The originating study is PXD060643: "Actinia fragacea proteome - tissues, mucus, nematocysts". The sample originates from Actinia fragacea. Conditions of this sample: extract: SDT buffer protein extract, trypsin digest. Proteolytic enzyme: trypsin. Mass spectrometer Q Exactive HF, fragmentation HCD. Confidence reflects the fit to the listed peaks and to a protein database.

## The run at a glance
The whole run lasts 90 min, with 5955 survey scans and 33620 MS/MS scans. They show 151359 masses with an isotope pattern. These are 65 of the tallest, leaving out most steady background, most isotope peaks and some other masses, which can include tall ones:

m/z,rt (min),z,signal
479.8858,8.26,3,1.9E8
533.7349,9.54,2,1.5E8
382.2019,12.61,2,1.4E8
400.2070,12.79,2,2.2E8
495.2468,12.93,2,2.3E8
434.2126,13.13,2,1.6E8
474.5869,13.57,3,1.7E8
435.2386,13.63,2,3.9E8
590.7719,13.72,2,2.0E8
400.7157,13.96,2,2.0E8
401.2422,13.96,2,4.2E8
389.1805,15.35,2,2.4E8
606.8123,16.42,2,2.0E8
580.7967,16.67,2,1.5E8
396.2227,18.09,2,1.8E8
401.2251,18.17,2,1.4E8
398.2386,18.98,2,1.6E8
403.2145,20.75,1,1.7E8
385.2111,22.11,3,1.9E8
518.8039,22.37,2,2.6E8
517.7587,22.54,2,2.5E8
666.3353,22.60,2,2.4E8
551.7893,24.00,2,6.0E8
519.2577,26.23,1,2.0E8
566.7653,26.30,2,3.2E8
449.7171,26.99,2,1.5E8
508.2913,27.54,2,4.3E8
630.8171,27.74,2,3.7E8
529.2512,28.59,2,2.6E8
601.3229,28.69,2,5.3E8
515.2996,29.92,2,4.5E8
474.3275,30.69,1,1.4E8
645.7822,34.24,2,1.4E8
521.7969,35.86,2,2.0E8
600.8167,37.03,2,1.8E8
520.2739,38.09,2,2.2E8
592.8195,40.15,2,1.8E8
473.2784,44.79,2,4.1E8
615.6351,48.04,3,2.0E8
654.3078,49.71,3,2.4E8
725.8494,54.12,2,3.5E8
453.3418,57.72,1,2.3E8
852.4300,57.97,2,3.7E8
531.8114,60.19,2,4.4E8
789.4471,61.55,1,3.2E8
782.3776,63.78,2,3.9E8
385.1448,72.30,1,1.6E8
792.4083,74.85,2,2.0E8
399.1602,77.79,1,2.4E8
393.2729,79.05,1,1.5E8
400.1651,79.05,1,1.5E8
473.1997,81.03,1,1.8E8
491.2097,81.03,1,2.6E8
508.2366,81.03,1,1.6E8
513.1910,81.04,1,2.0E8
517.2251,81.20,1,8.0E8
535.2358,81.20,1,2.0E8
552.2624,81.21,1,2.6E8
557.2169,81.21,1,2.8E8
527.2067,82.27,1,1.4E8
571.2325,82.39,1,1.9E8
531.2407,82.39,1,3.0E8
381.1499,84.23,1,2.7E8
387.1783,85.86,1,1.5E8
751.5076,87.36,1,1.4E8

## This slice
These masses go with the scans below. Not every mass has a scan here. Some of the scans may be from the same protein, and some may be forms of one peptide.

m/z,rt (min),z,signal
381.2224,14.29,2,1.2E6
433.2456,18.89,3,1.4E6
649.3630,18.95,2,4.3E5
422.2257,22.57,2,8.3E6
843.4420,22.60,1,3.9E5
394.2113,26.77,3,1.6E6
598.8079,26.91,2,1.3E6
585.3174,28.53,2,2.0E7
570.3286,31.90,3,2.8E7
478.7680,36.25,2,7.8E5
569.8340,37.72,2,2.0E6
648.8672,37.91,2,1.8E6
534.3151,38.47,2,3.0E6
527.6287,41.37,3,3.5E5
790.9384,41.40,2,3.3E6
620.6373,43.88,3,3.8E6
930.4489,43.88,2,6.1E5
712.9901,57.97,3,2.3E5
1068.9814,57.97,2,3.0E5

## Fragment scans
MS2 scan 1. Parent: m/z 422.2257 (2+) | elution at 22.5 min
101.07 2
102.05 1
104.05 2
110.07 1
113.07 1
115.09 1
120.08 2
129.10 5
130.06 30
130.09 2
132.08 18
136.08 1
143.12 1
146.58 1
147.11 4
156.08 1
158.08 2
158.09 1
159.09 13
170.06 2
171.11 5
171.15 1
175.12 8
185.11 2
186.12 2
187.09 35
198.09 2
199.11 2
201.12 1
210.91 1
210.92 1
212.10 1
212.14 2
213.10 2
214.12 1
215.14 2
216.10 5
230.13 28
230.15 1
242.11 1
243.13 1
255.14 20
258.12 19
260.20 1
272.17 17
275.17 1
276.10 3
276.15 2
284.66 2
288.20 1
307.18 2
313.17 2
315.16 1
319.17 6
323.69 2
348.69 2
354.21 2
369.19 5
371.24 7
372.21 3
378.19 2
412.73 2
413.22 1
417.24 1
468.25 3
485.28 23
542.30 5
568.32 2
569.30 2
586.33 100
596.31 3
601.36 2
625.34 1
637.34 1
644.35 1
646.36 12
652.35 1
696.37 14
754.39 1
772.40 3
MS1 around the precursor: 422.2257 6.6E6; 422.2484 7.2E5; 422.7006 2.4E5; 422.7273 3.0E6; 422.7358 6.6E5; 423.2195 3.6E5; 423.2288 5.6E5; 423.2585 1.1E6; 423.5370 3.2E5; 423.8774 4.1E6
Top hit: AWTNVPR - very high
Source protein: thioredoxin-dependent peroxiredoxin (LOC116290923, A0A6P8HMN3, Actinia tenebrosa)
Labelled peaks: 175.12 -> y1; 272.17 -> y2; 371.24 -> y3; 485.28 -> y4; 586.33 -> y5; 772.40 -> y6; 258.12 -> b2; 158.09 -> y1-NH3; 255.14 -> y2-NH3; 354.21 -> y3-NH3; 468.25 -> y4-NH3; 568.32 -> y5-H2O; 569.30 -> y5-NH3; 284.66 -> y5-H2O^2+; 754.39 -> y6-H2O; 378.19 -> y6-NH3^2+; 230.13 -> a2; 413.22 -> p-H2O^2+; 186.12 -> int(NV-CO); 198.09 -> int(TN-H2O); 214.12 -> int(NV); 216.10 -> int(TN); 315.16 -> int(TNV); 159.09 -> immonium W

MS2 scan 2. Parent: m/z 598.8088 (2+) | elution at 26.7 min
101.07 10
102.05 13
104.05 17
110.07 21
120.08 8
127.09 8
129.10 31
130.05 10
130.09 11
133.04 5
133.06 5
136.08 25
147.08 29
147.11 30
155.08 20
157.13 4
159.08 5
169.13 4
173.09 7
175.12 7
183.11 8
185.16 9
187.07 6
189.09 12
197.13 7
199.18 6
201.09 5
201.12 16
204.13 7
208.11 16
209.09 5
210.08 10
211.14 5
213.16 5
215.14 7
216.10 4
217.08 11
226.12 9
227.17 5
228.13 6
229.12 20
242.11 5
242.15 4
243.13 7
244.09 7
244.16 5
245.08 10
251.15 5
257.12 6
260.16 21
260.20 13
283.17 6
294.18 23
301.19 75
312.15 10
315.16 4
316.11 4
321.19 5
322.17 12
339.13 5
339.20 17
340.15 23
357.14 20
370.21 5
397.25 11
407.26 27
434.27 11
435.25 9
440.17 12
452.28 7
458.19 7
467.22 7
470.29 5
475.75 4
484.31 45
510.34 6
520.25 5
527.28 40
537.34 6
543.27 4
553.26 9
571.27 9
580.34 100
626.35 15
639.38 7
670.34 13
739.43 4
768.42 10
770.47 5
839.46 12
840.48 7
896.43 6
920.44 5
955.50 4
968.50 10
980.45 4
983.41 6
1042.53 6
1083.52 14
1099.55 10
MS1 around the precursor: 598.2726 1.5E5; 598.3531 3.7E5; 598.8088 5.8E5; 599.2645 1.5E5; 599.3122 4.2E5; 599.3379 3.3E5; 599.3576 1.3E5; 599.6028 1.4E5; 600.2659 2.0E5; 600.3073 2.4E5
Top hit: PGSDTIVPEPGK - very high
Source protein: thioredoxin-dependent peroxiredoxin (LOC116290923, A0A6P8HMN3, Actinia tenebrosa)
Labelled peaks: 147.11 -> y1; 204.13 -> y2; 301.19 -> y3; 527.28 -> y5; 626.35 -> y6; 739.43 -> y7; 840.48 -> y8; 955.50 -> y9; 1042.53 -> y10; 1099.55 -> y11; 155.08 -> b2; 242.11 -> b3; 357.14 -> b4; 458.19 -> b5; 571.27 -> b6; 670.34 -> b7; 896.43 -> b9; 129.10 -> y1-H2O; 130.09 -> y1-NH3; 283.17 -> y3-H2O; 339.13 -> b4-H2O; 440.17 -> b5-H2O; 553.26 -> b6-H2O; 127.09 -> a2; 543.27 -> a6; 102.05 -> immonium E

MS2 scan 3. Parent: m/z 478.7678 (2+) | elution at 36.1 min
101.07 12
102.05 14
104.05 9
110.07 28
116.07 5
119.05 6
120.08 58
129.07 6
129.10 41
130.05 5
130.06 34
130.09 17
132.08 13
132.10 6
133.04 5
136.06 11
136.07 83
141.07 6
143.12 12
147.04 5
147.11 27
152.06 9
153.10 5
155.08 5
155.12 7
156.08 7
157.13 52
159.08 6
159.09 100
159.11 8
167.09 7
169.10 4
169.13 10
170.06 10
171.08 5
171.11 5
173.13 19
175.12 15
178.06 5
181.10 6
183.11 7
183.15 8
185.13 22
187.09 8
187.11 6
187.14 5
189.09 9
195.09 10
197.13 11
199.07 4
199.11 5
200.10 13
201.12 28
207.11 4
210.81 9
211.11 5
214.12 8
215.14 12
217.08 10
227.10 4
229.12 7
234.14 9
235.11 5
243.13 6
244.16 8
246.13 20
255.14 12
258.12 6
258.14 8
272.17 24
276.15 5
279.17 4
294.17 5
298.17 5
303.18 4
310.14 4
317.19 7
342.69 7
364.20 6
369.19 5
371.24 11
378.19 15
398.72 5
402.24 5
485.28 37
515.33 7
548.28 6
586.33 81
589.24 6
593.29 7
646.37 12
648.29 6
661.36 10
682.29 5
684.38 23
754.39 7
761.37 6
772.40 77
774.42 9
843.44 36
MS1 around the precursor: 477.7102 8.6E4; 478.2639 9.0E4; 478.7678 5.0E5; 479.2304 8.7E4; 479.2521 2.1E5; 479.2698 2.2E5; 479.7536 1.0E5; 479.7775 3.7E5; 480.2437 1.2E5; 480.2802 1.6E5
Against scan 1, the neutral mass is about 113.08 Da heavier. Recurring here: that scan's y1, y2, y3, y4, y5 and y6.
Top hit: LAWTNVPR - very high
Source protein: thioredoxin-dependent peroxiredoxin (LOC116290923, A0A6P8HMN3, Actinia tenebrosa)
Labelled peaks: 175.12 -> y1; 272.17 -> y2; 371.24 -> y3; 485.28 -> y4; 586.33 -> y5; 772.40 -> y6; 843.44 -> y7; 185.13 -> b2; 255.14 -> y2-NH3; 754.39 -> y6-H2O; 378.19 -> y6-NH3^2+; 157.13 -> a2; 159.09 -> immonium W

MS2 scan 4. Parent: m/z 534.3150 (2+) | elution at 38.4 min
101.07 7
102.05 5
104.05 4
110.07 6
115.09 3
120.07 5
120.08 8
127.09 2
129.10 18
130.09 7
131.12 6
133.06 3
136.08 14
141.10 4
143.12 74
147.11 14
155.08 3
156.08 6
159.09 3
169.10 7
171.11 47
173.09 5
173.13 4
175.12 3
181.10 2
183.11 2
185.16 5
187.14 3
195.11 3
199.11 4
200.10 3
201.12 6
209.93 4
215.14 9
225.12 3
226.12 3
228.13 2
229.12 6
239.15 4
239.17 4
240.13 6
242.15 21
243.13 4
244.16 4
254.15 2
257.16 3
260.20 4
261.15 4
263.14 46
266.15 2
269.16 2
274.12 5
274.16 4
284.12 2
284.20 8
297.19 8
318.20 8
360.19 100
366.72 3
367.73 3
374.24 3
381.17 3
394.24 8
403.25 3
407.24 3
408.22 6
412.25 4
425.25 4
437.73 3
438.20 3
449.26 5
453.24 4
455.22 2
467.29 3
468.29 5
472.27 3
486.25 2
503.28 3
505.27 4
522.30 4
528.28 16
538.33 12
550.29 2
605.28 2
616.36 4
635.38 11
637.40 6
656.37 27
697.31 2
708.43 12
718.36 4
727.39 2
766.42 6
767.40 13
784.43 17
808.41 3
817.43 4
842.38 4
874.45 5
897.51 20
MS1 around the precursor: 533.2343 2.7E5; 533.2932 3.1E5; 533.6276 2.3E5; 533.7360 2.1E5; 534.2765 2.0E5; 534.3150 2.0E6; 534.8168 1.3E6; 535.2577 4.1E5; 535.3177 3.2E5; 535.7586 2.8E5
Top hit: AVIQKPAPPF - very high
Source protein: thioredoxin-dependent peroxiredoxin (LOC116290923, A0A6P8HMN3, Actinia tenebrosa)
Labelled peaks: 263.14 -> y2; 360.19 -> y3; 528.28 -> y5; 656.37 -> y6; 784.43 -> y7; 897.51 -> y8; 449.26 -> y8^2+; 171.11 -> b2; 284.20 -> b3; 412.25 -> b4; 637.40 -> b6; 708.43 -> b7; 403.25 -> b8^2+; 767.40 -> y7-NH3; 394.24 -> b4-H2O; 143.12 -> a2; 141.10 -> int(PA-CO); 169.10 -> int(PA); 195.11 -> int(PP); 242.15 -> int(IQ); 257.16 -> int(QK); 266.15 -> int(PAP); 297.19 -> int(KPA); 425.25 -> int(QKPA); 467.29 -> int(IQKP); 101.07 -> immonium Q; 120.08 -> immonium F

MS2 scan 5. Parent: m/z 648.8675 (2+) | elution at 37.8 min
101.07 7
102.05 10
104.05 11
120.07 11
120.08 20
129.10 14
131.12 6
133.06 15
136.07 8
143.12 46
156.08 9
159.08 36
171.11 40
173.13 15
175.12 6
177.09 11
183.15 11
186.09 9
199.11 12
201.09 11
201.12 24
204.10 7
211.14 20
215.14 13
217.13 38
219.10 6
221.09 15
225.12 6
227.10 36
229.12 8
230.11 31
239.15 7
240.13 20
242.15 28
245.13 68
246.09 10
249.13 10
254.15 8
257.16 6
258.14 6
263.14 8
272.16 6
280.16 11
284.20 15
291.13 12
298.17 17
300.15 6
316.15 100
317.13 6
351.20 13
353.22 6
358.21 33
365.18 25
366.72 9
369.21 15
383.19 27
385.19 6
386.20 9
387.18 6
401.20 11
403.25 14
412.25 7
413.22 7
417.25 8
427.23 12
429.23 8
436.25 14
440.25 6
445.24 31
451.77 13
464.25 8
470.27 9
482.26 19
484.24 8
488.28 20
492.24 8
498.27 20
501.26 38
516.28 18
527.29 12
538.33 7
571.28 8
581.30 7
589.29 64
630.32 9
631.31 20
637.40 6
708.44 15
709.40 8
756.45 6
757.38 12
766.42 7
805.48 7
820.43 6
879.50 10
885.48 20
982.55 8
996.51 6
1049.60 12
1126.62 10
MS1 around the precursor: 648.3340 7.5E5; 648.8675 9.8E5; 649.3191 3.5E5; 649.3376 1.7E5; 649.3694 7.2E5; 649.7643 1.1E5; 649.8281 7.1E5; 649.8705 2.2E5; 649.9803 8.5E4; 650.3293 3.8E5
Against scan 4, the neutral mass is about 229.10 Da heavier. Shared peaks include that scan's b2, b3, b4, b6, b7 and b8^2+. Moved by the same mass: that scan's y2 to 492.24 (y5 here), y3 to 589.29 (y6 here), y5 to 757.38 (y8 here), y6 to 885.48 (y9 here), y8 to 1126.62 (y11 here).
Top hit: AVIQKPAPPFAGT - very high
Source protein: thioredoxin-dependent peroxiredoxin (LOC116290923, A0A6P8HMN3, Actinia tenebrosa)
Labelled peaks: 120.07 -> y1; 177.09 -> y2; 492.24 -> y5; 589.29 -> y6; 757.38 -> y8; 885.48 -> y9; 1126.62 -> y11; 171.11 -> b2; 284.20 -> b3; 412.25 -> b4; 637.40 -> b6; 708.44 -> b7; 805.48 -> b8; 403.25 -> b8^2+; 451.77 -> b9^2+; 1049.60 -> b10; 102.05 -> y1-H2O; 159.08 -> y2-H2O; 230.11 -> y3-H2O; 571.28 -> y6-H2O; 996.51 -> y10-NH3; 498.27 -> y10-H2O^2+; 143.12 -> a2; 413.22 -> int(APPF); 581.30 -> int(PAPPFA); 101.07 -> immonium Q; 120.08 -> immonium F

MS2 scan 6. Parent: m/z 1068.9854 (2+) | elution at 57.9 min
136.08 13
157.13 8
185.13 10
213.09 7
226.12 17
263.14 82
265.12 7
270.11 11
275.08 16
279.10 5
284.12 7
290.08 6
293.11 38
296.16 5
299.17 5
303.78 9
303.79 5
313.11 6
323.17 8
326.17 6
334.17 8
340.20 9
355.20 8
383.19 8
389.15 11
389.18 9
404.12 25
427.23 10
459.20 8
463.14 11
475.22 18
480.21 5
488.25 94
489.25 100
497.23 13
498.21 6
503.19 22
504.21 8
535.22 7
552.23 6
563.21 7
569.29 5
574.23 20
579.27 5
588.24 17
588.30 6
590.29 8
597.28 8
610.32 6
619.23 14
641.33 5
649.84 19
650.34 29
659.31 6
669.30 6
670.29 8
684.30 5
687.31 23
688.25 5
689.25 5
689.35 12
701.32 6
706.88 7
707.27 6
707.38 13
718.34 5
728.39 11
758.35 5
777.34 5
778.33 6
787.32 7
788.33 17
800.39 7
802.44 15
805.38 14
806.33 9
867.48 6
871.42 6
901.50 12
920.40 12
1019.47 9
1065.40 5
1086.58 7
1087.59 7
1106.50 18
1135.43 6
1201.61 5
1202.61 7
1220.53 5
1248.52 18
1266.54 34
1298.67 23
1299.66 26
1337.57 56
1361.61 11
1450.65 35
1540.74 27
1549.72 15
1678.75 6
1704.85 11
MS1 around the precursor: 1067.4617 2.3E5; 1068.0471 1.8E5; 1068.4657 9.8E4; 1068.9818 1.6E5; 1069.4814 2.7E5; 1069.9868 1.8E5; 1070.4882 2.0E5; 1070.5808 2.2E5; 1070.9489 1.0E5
Top hit: AINC[+57.0215]EVIAC[+57.0215]SVDSQYSHLA - very high
Source protein: thioredoxin-dependent peroxiredoxin (LOC116290923, A0A6P8HMN3, Actinia tenebrosa)
Labelled peaks: 340.20 -> y3; 427.23 -> y4; 590.29 -> y5; 718.34 -> y6; 805.38 -> y7; 920.40 -> y8; 1019.47 -> y9; 1106.50 -> y10; 1266.54 -> y11; 1337.57 -> y12; 1450.65 -> y13; 1549.72 -> y14; 1678.75 -> y15; 185.13 -> b2; 299.17 -> b3; 459.20 -> b4; 588.24 -> b5; 687.31 -> b6; 800.39 -> b7; 871.42 -> b8; 701.32 -> y6-NH3; 1248.52 -> y11-H2O; 670.29 -> b6-NH3; 157.13 -> a2; 659.31 -> a6; 389.15 -> int(C[+57.0215]EV); 404.12 -> int(NC[+57.0215]E); 503.19 -> int(NC[+57.0215]EV); 136.08 -> immonium Y

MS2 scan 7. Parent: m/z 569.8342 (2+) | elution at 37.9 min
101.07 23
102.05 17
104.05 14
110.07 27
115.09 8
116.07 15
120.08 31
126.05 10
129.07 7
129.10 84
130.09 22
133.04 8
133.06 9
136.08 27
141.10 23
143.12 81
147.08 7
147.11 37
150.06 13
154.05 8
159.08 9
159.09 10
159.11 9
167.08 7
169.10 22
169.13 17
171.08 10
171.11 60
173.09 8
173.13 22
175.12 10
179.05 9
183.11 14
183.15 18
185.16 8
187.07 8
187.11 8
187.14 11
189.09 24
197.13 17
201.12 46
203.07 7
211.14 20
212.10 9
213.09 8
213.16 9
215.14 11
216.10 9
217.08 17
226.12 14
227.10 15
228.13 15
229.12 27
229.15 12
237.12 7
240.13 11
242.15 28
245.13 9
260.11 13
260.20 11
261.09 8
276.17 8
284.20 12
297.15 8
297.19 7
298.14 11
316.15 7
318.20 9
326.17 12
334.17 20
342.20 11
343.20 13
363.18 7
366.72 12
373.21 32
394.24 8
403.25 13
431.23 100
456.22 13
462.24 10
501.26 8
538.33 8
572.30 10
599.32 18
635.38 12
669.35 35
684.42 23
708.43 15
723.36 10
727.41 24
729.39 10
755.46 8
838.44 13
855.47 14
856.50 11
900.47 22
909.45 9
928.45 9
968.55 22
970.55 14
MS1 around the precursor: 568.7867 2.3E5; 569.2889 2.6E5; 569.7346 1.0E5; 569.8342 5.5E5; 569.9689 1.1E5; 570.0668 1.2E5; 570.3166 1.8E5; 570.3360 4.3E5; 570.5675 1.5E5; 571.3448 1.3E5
Against scan 4, the neutral mass is about 71.04 Da heavier. Recurring here: that scan's b2, b3, b7 and b8^2+. Shifted by that mass: that scan's y2 to 334.17 (y3 here), y3 to 431.23 (y4 here), y5 to 599.32 (y6 here), y6 to 727.41 (y7 here), y7 to 855.47 (y8 here).
Top hit: AVIQKPAPPFA - very high
Source protein: thioredoxin-dependent peroxiredoxin (LOC116290923, A0A6P8HMN3, Actinia tenebrosa)
Labelled peaks: 237.12 -> y2; 334.17 -> y3; 431.23 -> y4; 599.32 -> y6; 727.41 -> y7; 855.47 -> y8; 968.55 -> y9; 171.11 -> b2; 284.20 -> b3; 708.43 -> b7; 403.25 -> b8^2+; 838.44 -> y8-NH3; 394.24 -> b4-H2O; 143.12 -> a2; 297.19 -> int(KPA); 101.07 -> immonium Q; 120.08 -> immonium F

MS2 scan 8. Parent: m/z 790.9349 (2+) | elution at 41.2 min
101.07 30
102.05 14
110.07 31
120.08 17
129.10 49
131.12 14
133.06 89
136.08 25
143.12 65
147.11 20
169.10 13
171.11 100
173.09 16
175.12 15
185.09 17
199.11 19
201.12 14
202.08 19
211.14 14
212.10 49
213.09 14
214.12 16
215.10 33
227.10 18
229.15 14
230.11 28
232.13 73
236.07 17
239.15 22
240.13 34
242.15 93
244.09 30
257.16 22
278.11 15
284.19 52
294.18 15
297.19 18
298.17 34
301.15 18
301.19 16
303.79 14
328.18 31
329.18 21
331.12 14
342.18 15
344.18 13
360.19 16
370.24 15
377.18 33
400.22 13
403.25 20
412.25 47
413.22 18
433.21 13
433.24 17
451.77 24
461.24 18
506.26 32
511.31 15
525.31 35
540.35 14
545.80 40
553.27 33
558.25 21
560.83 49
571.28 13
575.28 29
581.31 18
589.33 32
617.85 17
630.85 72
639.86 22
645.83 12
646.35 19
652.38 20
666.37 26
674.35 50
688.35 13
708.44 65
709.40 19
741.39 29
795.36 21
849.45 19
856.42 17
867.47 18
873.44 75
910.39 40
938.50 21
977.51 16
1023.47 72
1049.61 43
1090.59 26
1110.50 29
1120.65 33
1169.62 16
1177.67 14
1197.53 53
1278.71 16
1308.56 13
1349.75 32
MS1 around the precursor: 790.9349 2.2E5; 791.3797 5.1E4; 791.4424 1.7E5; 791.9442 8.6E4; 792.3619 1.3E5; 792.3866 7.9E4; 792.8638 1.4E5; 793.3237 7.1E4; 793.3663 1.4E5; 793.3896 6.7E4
Compared with scan 5, the neutral mass is about 284.13 Da heavier. Shared peaks include scan 5's b2, b3, b4, b7, b8^2+, b9^2+ and b10. Moved by the same mass: that scan's y6 to 873.44 (y9 here), y9 to 1169.62 (y12 here).
Top hit: AVIQKPAPPFAGTAVN - high
Source protein: thioredoxin-dependent peroxiredoxin (LOC116290923, A0A6P8HMN3, Actinia tenebrosa)
Labelled peaks: 133.06 -> y1; 232.13 -> y2; 461.24 -> y5; 873.44 -> y9; 1169.62 -> y12; 171.11 -> b2; 284.19 -> b3; 412.25 -> b4; 540.35 -> b5; 708.44 -> b7; 403.25 -> b8^2+; 451.77 -> b9^2+; 1049.61 -> b10; 525.31 -> b10^2+; 1120.65 -> b11; 560.83 -> b11^2+; 1177.67 -> b12; 589.33 -> b12^2+; 1278.71 -> b13; 639.86 -> b13^2+; 1349.75 -> b14; 214.12 -> y2-H2O; 215.10 -> y2-NH3; 856.42 -> y9-NH3; 630.85 -> b13-H2O^2+; 666.37 -> b14-H2O^2+; 143.12 -> a2; 212.10 -> int(AGT-H2O); 230.11 -> int(AGT); 297.19 -> int(KPA); 301.15 -> int(AGTA); 329.18 -> int(GTAV); 342.18 -> int(PPF); 370.24 -> int(IQK); 377.18 -> int(FAGT); 413.22 -> int(APPF); 571.28 -> int(PPFAGT); 581.31 -> int(PAPPFA); 101.07 -> immonium Q; 120.08 -> immonium F

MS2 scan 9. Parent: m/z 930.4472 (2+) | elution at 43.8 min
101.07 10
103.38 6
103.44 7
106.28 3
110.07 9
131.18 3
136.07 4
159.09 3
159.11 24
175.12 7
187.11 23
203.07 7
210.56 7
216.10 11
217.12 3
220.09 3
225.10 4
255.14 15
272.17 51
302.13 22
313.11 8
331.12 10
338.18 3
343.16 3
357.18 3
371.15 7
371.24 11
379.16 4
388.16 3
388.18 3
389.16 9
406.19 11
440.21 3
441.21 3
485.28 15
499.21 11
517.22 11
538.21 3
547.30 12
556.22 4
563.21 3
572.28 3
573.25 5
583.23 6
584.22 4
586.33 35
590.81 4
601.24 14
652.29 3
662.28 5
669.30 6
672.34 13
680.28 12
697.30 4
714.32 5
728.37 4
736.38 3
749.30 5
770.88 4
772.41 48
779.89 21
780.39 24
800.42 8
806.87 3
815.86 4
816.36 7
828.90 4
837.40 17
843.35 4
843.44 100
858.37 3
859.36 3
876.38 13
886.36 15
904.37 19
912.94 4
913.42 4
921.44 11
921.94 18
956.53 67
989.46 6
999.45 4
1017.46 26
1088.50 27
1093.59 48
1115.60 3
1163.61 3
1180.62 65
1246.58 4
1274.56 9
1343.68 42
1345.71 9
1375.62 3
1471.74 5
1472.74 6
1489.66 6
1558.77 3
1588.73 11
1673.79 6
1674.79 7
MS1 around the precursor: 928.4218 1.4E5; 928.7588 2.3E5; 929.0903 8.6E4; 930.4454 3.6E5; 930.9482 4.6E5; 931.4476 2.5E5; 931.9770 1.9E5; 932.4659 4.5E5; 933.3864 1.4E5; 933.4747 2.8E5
Relative to scan 3, this peptide measures about 903.36 Da heavier. Shared peaks include scan 3's y1, y2, y3, y4, y5, y6 and y7. Moved by the same mass: that scan's b2 to 1088.50 (b10 here).
Top hit: SVDSQYSHLAWTNVPR - very high
Source protein: thioredoxin-dependent peroxiredoxin (LOC116290923, A0A6P8HMN3, Actinia tenebrosa)
Labelled peaks: 175.12 -> y1; 272.17 -> y2; 371.24 -> y3; 485.28 -> y4; 586.33 -> y5; 772.41 -> y6; 843.44 -> y7; 956.53 -> y8; 1093.59 -> y9; 547.30 -> y9^2+; 1180.62 -> y10; 590.81 -> y10^2+; 1343.68 -> y11; 672.34 -> y11^2+; 1471.74 -> y12; 736.38 -> y12^2+; 1558.77 -> y13; 779.89 -> y13^2+; 1673.79 -> y14; 837.40 -> y14^2+; 187.11 -> b2; 302.13 -> b3; 389.16 -> b4; 517.22 -> b5; 680.28 -> b6; 904.37 -> b8; 1017.46 -> b9; 1088.50 -> b10; 1375.62 -> b12; 1489.66 -> b13; 1588.73 -> b14; 255.14 -> y2-NH3; 770.88 -> y13-H2O^2+; 828.90 -> y14-NH3^2+; 371.15 -> b4-H2O; 499.21 -> b5-H2O; 662.28 -> b6-H2O; 749.30 -> b7-H2O; 886.36 -> b8-H2O; 999.45 -> b9-H2O; 159.11 -> a2; 652.29 -> a6; 876.38 -> a8; 989.46 -> a9; 921.44 -> p-H2O^2+; 921.94 -> p-NH3^2+; 203.07 -> int(DS); 216.10 -> int(SQ); 225.10 -> int(SH); 313.11 -> int(DSQ-H2O); 331.12 -> int(DSQ); 338.18 -> int(SHL); 379.16 -> int(SQY); 388.16 -> int(YSH); 101.07 -> immonium Q; 110.07 -> immonium H; 136.07 -> immonium Y; 159.09 -> immonium W; 780.39 -> y13^2+ iso1; 1472.74 -> y12 iso1; 1674.79 -> y14 iso1

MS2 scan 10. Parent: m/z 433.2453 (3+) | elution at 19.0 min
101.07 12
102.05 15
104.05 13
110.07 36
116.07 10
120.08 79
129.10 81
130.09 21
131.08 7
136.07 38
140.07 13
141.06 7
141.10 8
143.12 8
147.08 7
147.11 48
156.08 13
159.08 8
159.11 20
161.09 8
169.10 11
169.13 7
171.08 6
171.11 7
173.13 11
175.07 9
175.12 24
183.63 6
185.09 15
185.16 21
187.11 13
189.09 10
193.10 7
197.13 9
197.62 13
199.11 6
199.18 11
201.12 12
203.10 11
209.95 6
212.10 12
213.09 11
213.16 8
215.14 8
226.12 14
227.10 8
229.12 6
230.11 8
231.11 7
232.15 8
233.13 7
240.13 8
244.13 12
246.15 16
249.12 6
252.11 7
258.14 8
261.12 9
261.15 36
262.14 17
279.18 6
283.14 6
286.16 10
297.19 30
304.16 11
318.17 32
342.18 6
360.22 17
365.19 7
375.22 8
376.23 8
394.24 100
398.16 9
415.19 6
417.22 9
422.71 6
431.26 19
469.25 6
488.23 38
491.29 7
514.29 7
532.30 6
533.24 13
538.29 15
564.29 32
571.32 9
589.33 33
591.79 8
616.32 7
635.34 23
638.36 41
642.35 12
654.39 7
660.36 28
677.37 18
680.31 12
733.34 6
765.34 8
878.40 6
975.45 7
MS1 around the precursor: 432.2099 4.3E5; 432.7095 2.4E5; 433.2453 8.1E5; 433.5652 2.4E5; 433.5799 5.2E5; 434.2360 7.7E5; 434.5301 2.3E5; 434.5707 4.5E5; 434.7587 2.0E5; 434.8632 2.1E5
Top hit: KPAPPFAGTAVNK - very high
Source protein: thioredoxin-dependent peroxiredoxin (LOC116290923, A0A6P8HMN3, Actinia tenebrosa)
Labelled peaks: 147.11 -> y1; 261.15 -> y2; 131.08 -> y2^2+; 360.22 -> y3; 431.26 -> y4; 532.30 -> y5; 589.33 -> y6; 660.36 -> y7; 297.19 -> b3; 394.24 -> b4; 197.62 -> b4^2+; 491.29 -> b5; 246.15 -> b5^2+; 638.36 -> b6; 129.10 -> y1-H2O; 130.09 -> y1-NH3; 244.13 -> y2-NH3; 514.29 -> y5-H2O; 258.14 -> y5-NH3^2+; 571.32 -> y6-H2O; 286.16 -> y6-H2O^2+; 642.35 -> y7-H2O; 279.18 -> b3-H2O; 376.23 -> b4-H2O; 212.10 -> int(AGT-H2O); 230.11 -> int(AGT); 342.18 -> int(PPF); 120.08 -> immonium F

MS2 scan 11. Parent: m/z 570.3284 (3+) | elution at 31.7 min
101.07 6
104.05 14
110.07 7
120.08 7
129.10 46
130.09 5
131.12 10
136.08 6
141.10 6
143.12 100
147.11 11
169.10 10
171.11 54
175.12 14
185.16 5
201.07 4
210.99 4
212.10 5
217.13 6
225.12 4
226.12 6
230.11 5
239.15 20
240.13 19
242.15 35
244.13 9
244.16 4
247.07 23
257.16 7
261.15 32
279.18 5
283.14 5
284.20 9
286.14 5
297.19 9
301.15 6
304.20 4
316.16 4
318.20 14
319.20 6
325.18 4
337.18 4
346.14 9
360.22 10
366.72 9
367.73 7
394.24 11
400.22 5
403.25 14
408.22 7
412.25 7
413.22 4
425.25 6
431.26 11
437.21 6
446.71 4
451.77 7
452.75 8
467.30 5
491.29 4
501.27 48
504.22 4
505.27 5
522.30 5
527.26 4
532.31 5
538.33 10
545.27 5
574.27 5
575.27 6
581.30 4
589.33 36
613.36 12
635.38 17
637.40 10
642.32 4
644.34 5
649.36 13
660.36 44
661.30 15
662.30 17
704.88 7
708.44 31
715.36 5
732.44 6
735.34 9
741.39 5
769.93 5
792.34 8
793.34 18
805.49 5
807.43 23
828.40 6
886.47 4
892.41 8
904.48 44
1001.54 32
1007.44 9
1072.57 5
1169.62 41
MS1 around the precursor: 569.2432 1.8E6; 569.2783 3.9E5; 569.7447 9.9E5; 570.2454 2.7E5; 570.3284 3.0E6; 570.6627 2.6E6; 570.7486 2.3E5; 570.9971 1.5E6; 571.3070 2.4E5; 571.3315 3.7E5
Against scan 8, this peptide measures about 128.11 Da heavier. Shared peaks include scan 8's b2, b3, b4, b7, b8^2+ and b9^2+. Moved by the same mass: that scan's y9 to 1001.54 (y10 here).
Top hit: AVIQKPAPPFAGTAVNK - very high
Source protein: thioredoxin-dependent peroxiredoxin (LOC116290923, A0A6P8HMN3, Actinia tenebrosa)
Labelled peaks: 147.11 -> y1; 261.15 -> y2; 360.22 -> y3; 431.26 -> y4; 532.31 -> y5; 589.33 -> y6; 660.36 -> y7; 807.43 -> y8; 904.48 -> y9; 452.75 -> y9^2+; 1001.54 -> y10; 501.27 -> y10^2+; 1072.57 -> y11; 1169.62 -> y12; 649.36 -> y13^2+; 769.93 -> y15^2+; 171.11 -> b2; 284.20 -> b3; 412.25 -> b4; 637.40 -> b6; 319.20 -> b6^2+; 708.44 -> b7; 805.49 -> b8; 403.25 -> b8^2+; 451.77 -> b9^2+; 129.10 -> y1-H2O; 130.09 -> y1-NH3; 244.13 -> y2-NH3; 886.47 -> y9-H2O; 704.88 -> y14-NH3^2+; 394.24 -> b4-H2O; 143.12 -> a2; 141.10 -> int(PA-CO); 169.10 -> int(PA); 212.10 -> int(AGT-H2O); 230.11 -> int(AGT); 242.15 -> int(IQ); 257.16 -> int(QK); 297.19 -> int(KPA); 301.15 -> int(AGTA); 316.16 -> int(PFA); 413.22 -> int(APPF); 425.25 -> int(QKPA); 467.30 -> int(IQKP); 545.27 -> int(PFAGTA); 581.30 -> int(PAPPFA); 101.07 -> immonium Q; 120.08 -> immonium F

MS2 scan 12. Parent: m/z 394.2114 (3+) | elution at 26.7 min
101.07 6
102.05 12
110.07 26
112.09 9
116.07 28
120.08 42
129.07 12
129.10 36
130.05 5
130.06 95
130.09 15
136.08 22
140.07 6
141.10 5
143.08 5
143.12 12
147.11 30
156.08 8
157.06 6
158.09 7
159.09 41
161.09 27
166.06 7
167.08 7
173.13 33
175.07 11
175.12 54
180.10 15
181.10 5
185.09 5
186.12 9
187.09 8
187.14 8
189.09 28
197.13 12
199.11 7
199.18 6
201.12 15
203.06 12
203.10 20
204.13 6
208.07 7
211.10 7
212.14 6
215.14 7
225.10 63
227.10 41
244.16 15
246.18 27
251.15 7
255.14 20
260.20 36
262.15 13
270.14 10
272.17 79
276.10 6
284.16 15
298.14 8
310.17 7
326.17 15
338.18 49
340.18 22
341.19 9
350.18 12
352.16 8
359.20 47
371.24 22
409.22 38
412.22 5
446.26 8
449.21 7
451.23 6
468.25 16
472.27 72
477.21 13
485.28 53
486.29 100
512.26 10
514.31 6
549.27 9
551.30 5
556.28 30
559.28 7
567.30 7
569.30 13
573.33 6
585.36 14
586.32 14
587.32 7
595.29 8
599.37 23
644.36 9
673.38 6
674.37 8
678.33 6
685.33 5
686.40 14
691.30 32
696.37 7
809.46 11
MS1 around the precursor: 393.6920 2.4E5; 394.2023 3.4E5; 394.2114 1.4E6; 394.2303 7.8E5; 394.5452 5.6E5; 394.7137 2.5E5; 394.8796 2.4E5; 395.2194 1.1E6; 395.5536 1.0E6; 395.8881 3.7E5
Compared with scan 3, the neutral mass is about 224.09 Da heavier. The peaks in common include that scan's y1, y2, y3 and y4. Moved by the same mass: scan 3's b2 to 409.22 (b4 here).
Top hit: SHLAWTNVPR - very high
Source protein: thioredoxin-dependent peroxiredoxin (LOC116290923, A0A6P8HMN3, Actinia tenebrosa)
Labelled peaks: 175.12 -> y1; 272.17 -> y2; 371.24 -> y3; 186.12 -> y3^2+; 485.28 -> y4; 225.10 -> b2; 338.18 -> b3; 409.22 -> b4; 595.29 -> b5; 158.09 -> y1-NH3; 255.14 -> y2-NH3; 468.25 -> y4-NH3; 569.30 -> y5-NH3; 678.33 -> b6-H2O; 567.30 -> a5; 110.07 -> immonium H; 112.09 -> immonium R-NH3; 159.09 -> immonium W

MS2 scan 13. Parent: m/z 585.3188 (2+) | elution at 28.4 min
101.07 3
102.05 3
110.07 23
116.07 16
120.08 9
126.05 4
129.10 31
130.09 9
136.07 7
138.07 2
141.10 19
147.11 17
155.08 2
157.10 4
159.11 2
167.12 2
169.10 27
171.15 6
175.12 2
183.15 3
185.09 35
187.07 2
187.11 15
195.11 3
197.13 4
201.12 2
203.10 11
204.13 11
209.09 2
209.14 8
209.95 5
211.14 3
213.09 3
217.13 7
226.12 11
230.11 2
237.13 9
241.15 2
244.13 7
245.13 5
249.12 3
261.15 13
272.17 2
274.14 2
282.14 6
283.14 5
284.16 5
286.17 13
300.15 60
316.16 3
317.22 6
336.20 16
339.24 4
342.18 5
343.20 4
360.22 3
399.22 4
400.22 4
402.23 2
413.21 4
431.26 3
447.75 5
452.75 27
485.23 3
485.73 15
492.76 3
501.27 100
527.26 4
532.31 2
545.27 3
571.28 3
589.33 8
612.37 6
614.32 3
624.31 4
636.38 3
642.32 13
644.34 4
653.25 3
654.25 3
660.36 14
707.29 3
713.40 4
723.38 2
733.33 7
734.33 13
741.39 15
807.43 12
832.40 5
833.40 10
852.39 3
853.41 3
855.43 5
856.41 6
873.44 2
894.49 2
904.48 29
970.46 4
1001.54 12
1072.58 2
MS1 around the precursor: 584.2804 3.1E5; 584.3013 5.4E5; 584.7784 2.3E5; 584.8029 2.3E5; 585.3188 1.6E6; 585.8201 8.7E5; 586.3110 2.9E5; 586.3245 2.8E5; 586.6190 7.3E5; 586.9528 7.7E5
Relative to scan 10, this peptide measures about 128.09 Da lighter. Recurring here: scan 10's y1, y2, y3, y4, y5, y6 and y7. Moved by the same mass: scan 10's b3 to 169.10 (b2 here).
Top hit: PAPPFAGTAVNK - very high
Source protein: thioredoxin-dependent peroxiredoxin (LOC116290923, A0A6P8HMN3, Actinia tenebrosa)
Labelled peaks: 147.11 -> y1; 261.15 -> y2; 360.22 -> y3; 431.26 -> y4; 532.31 -> y5; 589.33 -> y6; 660.36 -> y7; 807.43 -> y8; 904.48 -> y9; 452.75 -> y9^2+; 1001.54 -> y10; 501.27 -> y10^2+; 1072.58 -> y11; 169.10 -> b2; 129.10 -> y1-H2O; 130.09 -> y1-NH3; 244.13 -> y2-NH3; 343.20 -> y3-NH3; 492.76 -> y10-NH3^2+; 141.10 -> a2; 230.11 -> int(AGT); 316.16 -> int(PFA); 342.18 -> int(PPF); 413.21 -> int(APPF); 545.27 -> int(PFAGTA); 571.28 -> int(PPFAGT); 120.08 -> immonium F

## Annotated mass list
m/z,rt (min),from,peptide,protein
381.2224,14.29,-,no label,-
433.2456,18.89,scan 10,KPAPPFAGTAVNK,thioredoxin-dependent peroxiredoxin (A0A6P8HMN3)
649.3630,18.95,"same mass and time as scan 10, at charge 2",KPAPPFAGTAVNK,thioredoxin-dependent peroxiredoxin (A0A6P8HMN3)
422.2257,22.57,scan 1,AWTNVPR,thioredoxin-dependent peroxiredoxin (A0A6P8HMN3)
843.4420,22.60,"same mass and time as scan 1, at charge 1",AWTNVPR,thioredoxin-dependent peroxiredoxin (A0A6P8HMN3)
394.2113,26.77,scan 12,SHLAWTNVPR,thioredoxin-dependent peroxiredoxin (A0A6P8HMN3)
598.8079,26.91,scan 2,PGSDTIVPEPGK,thioredoxin-dependent peroxiredoxin (A0A6P8HMN3)
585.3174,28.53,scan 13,PAPPFAGTAVNK,thioredoxin-dependent peroxiredoxin (A0A6P8HMN3)
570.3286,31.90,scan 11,AVIQKPAPPFAGTAVNK,thioredoxin-dependent peroxiredoxin (A0A6P8HMN3)
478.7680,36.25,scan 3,LAWTNVPR,thioredoxin-dependent peroxiredoxin (A0A6P8HMN3)
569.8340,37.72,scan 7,AVIQKPAPPFA,thioredoxin-dependent peroxiredoxin (A0A6P8HMN3)
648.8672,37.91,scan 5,AVIQKPAPPFAGT,thioredoxin-dependent peroxiredoxin (A0A6P8HMN3)
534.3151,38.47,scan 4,AVIQKPAPPF,thioredoxin-dependent peroxiredoxin (A0A6P8HMN3)
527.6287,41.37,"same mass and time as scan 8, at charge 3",AVIQKPAPPFAGTAVN,thioredoxin-dependent peroxiredoxin (A0A6P8HMN3)
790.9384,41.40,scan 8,AVIQKPAPPFAGTAVN,thioredoxin-dependent peroxiredoxin (A0A6P8HMN3)
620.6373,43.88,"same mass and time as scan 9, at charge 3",SVDSQYSHLAWTNVPR,thioredoxin-dependent peroxiredoxin (A0A6P8HMN3)
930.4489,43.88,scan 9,SVDSQYSHLAWTNVPR,thioredoxin-dependent peroxiredoxin (A0A6P8HMN3)
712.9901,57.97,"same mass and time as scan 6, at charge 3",AINC[+57.0215]EVIAC[+57.0215]SVDSQYSHLA,thioredoxin-dependent peroxiredoxin (A0A6P8HMN3)
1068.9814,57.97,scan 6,AINC[+57.0215]EVIAC[+57.0215]SVDSQYSHLA,thioredoxin-dependent peroxiredoxin (A0A6P8HMN3)

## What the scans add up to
- Scans 1, 2, 3, 4, 5, 6, 7, 8, 9, 10, 11, 12 and 13: 13 peptides of thioredoxin-dependent peroxiredoxin (LOC116290923, A0A6P8HMN3, Actinia tenebrosa). These scans cover residues 51-67, 113-137 and 224-235 of its 244 residues.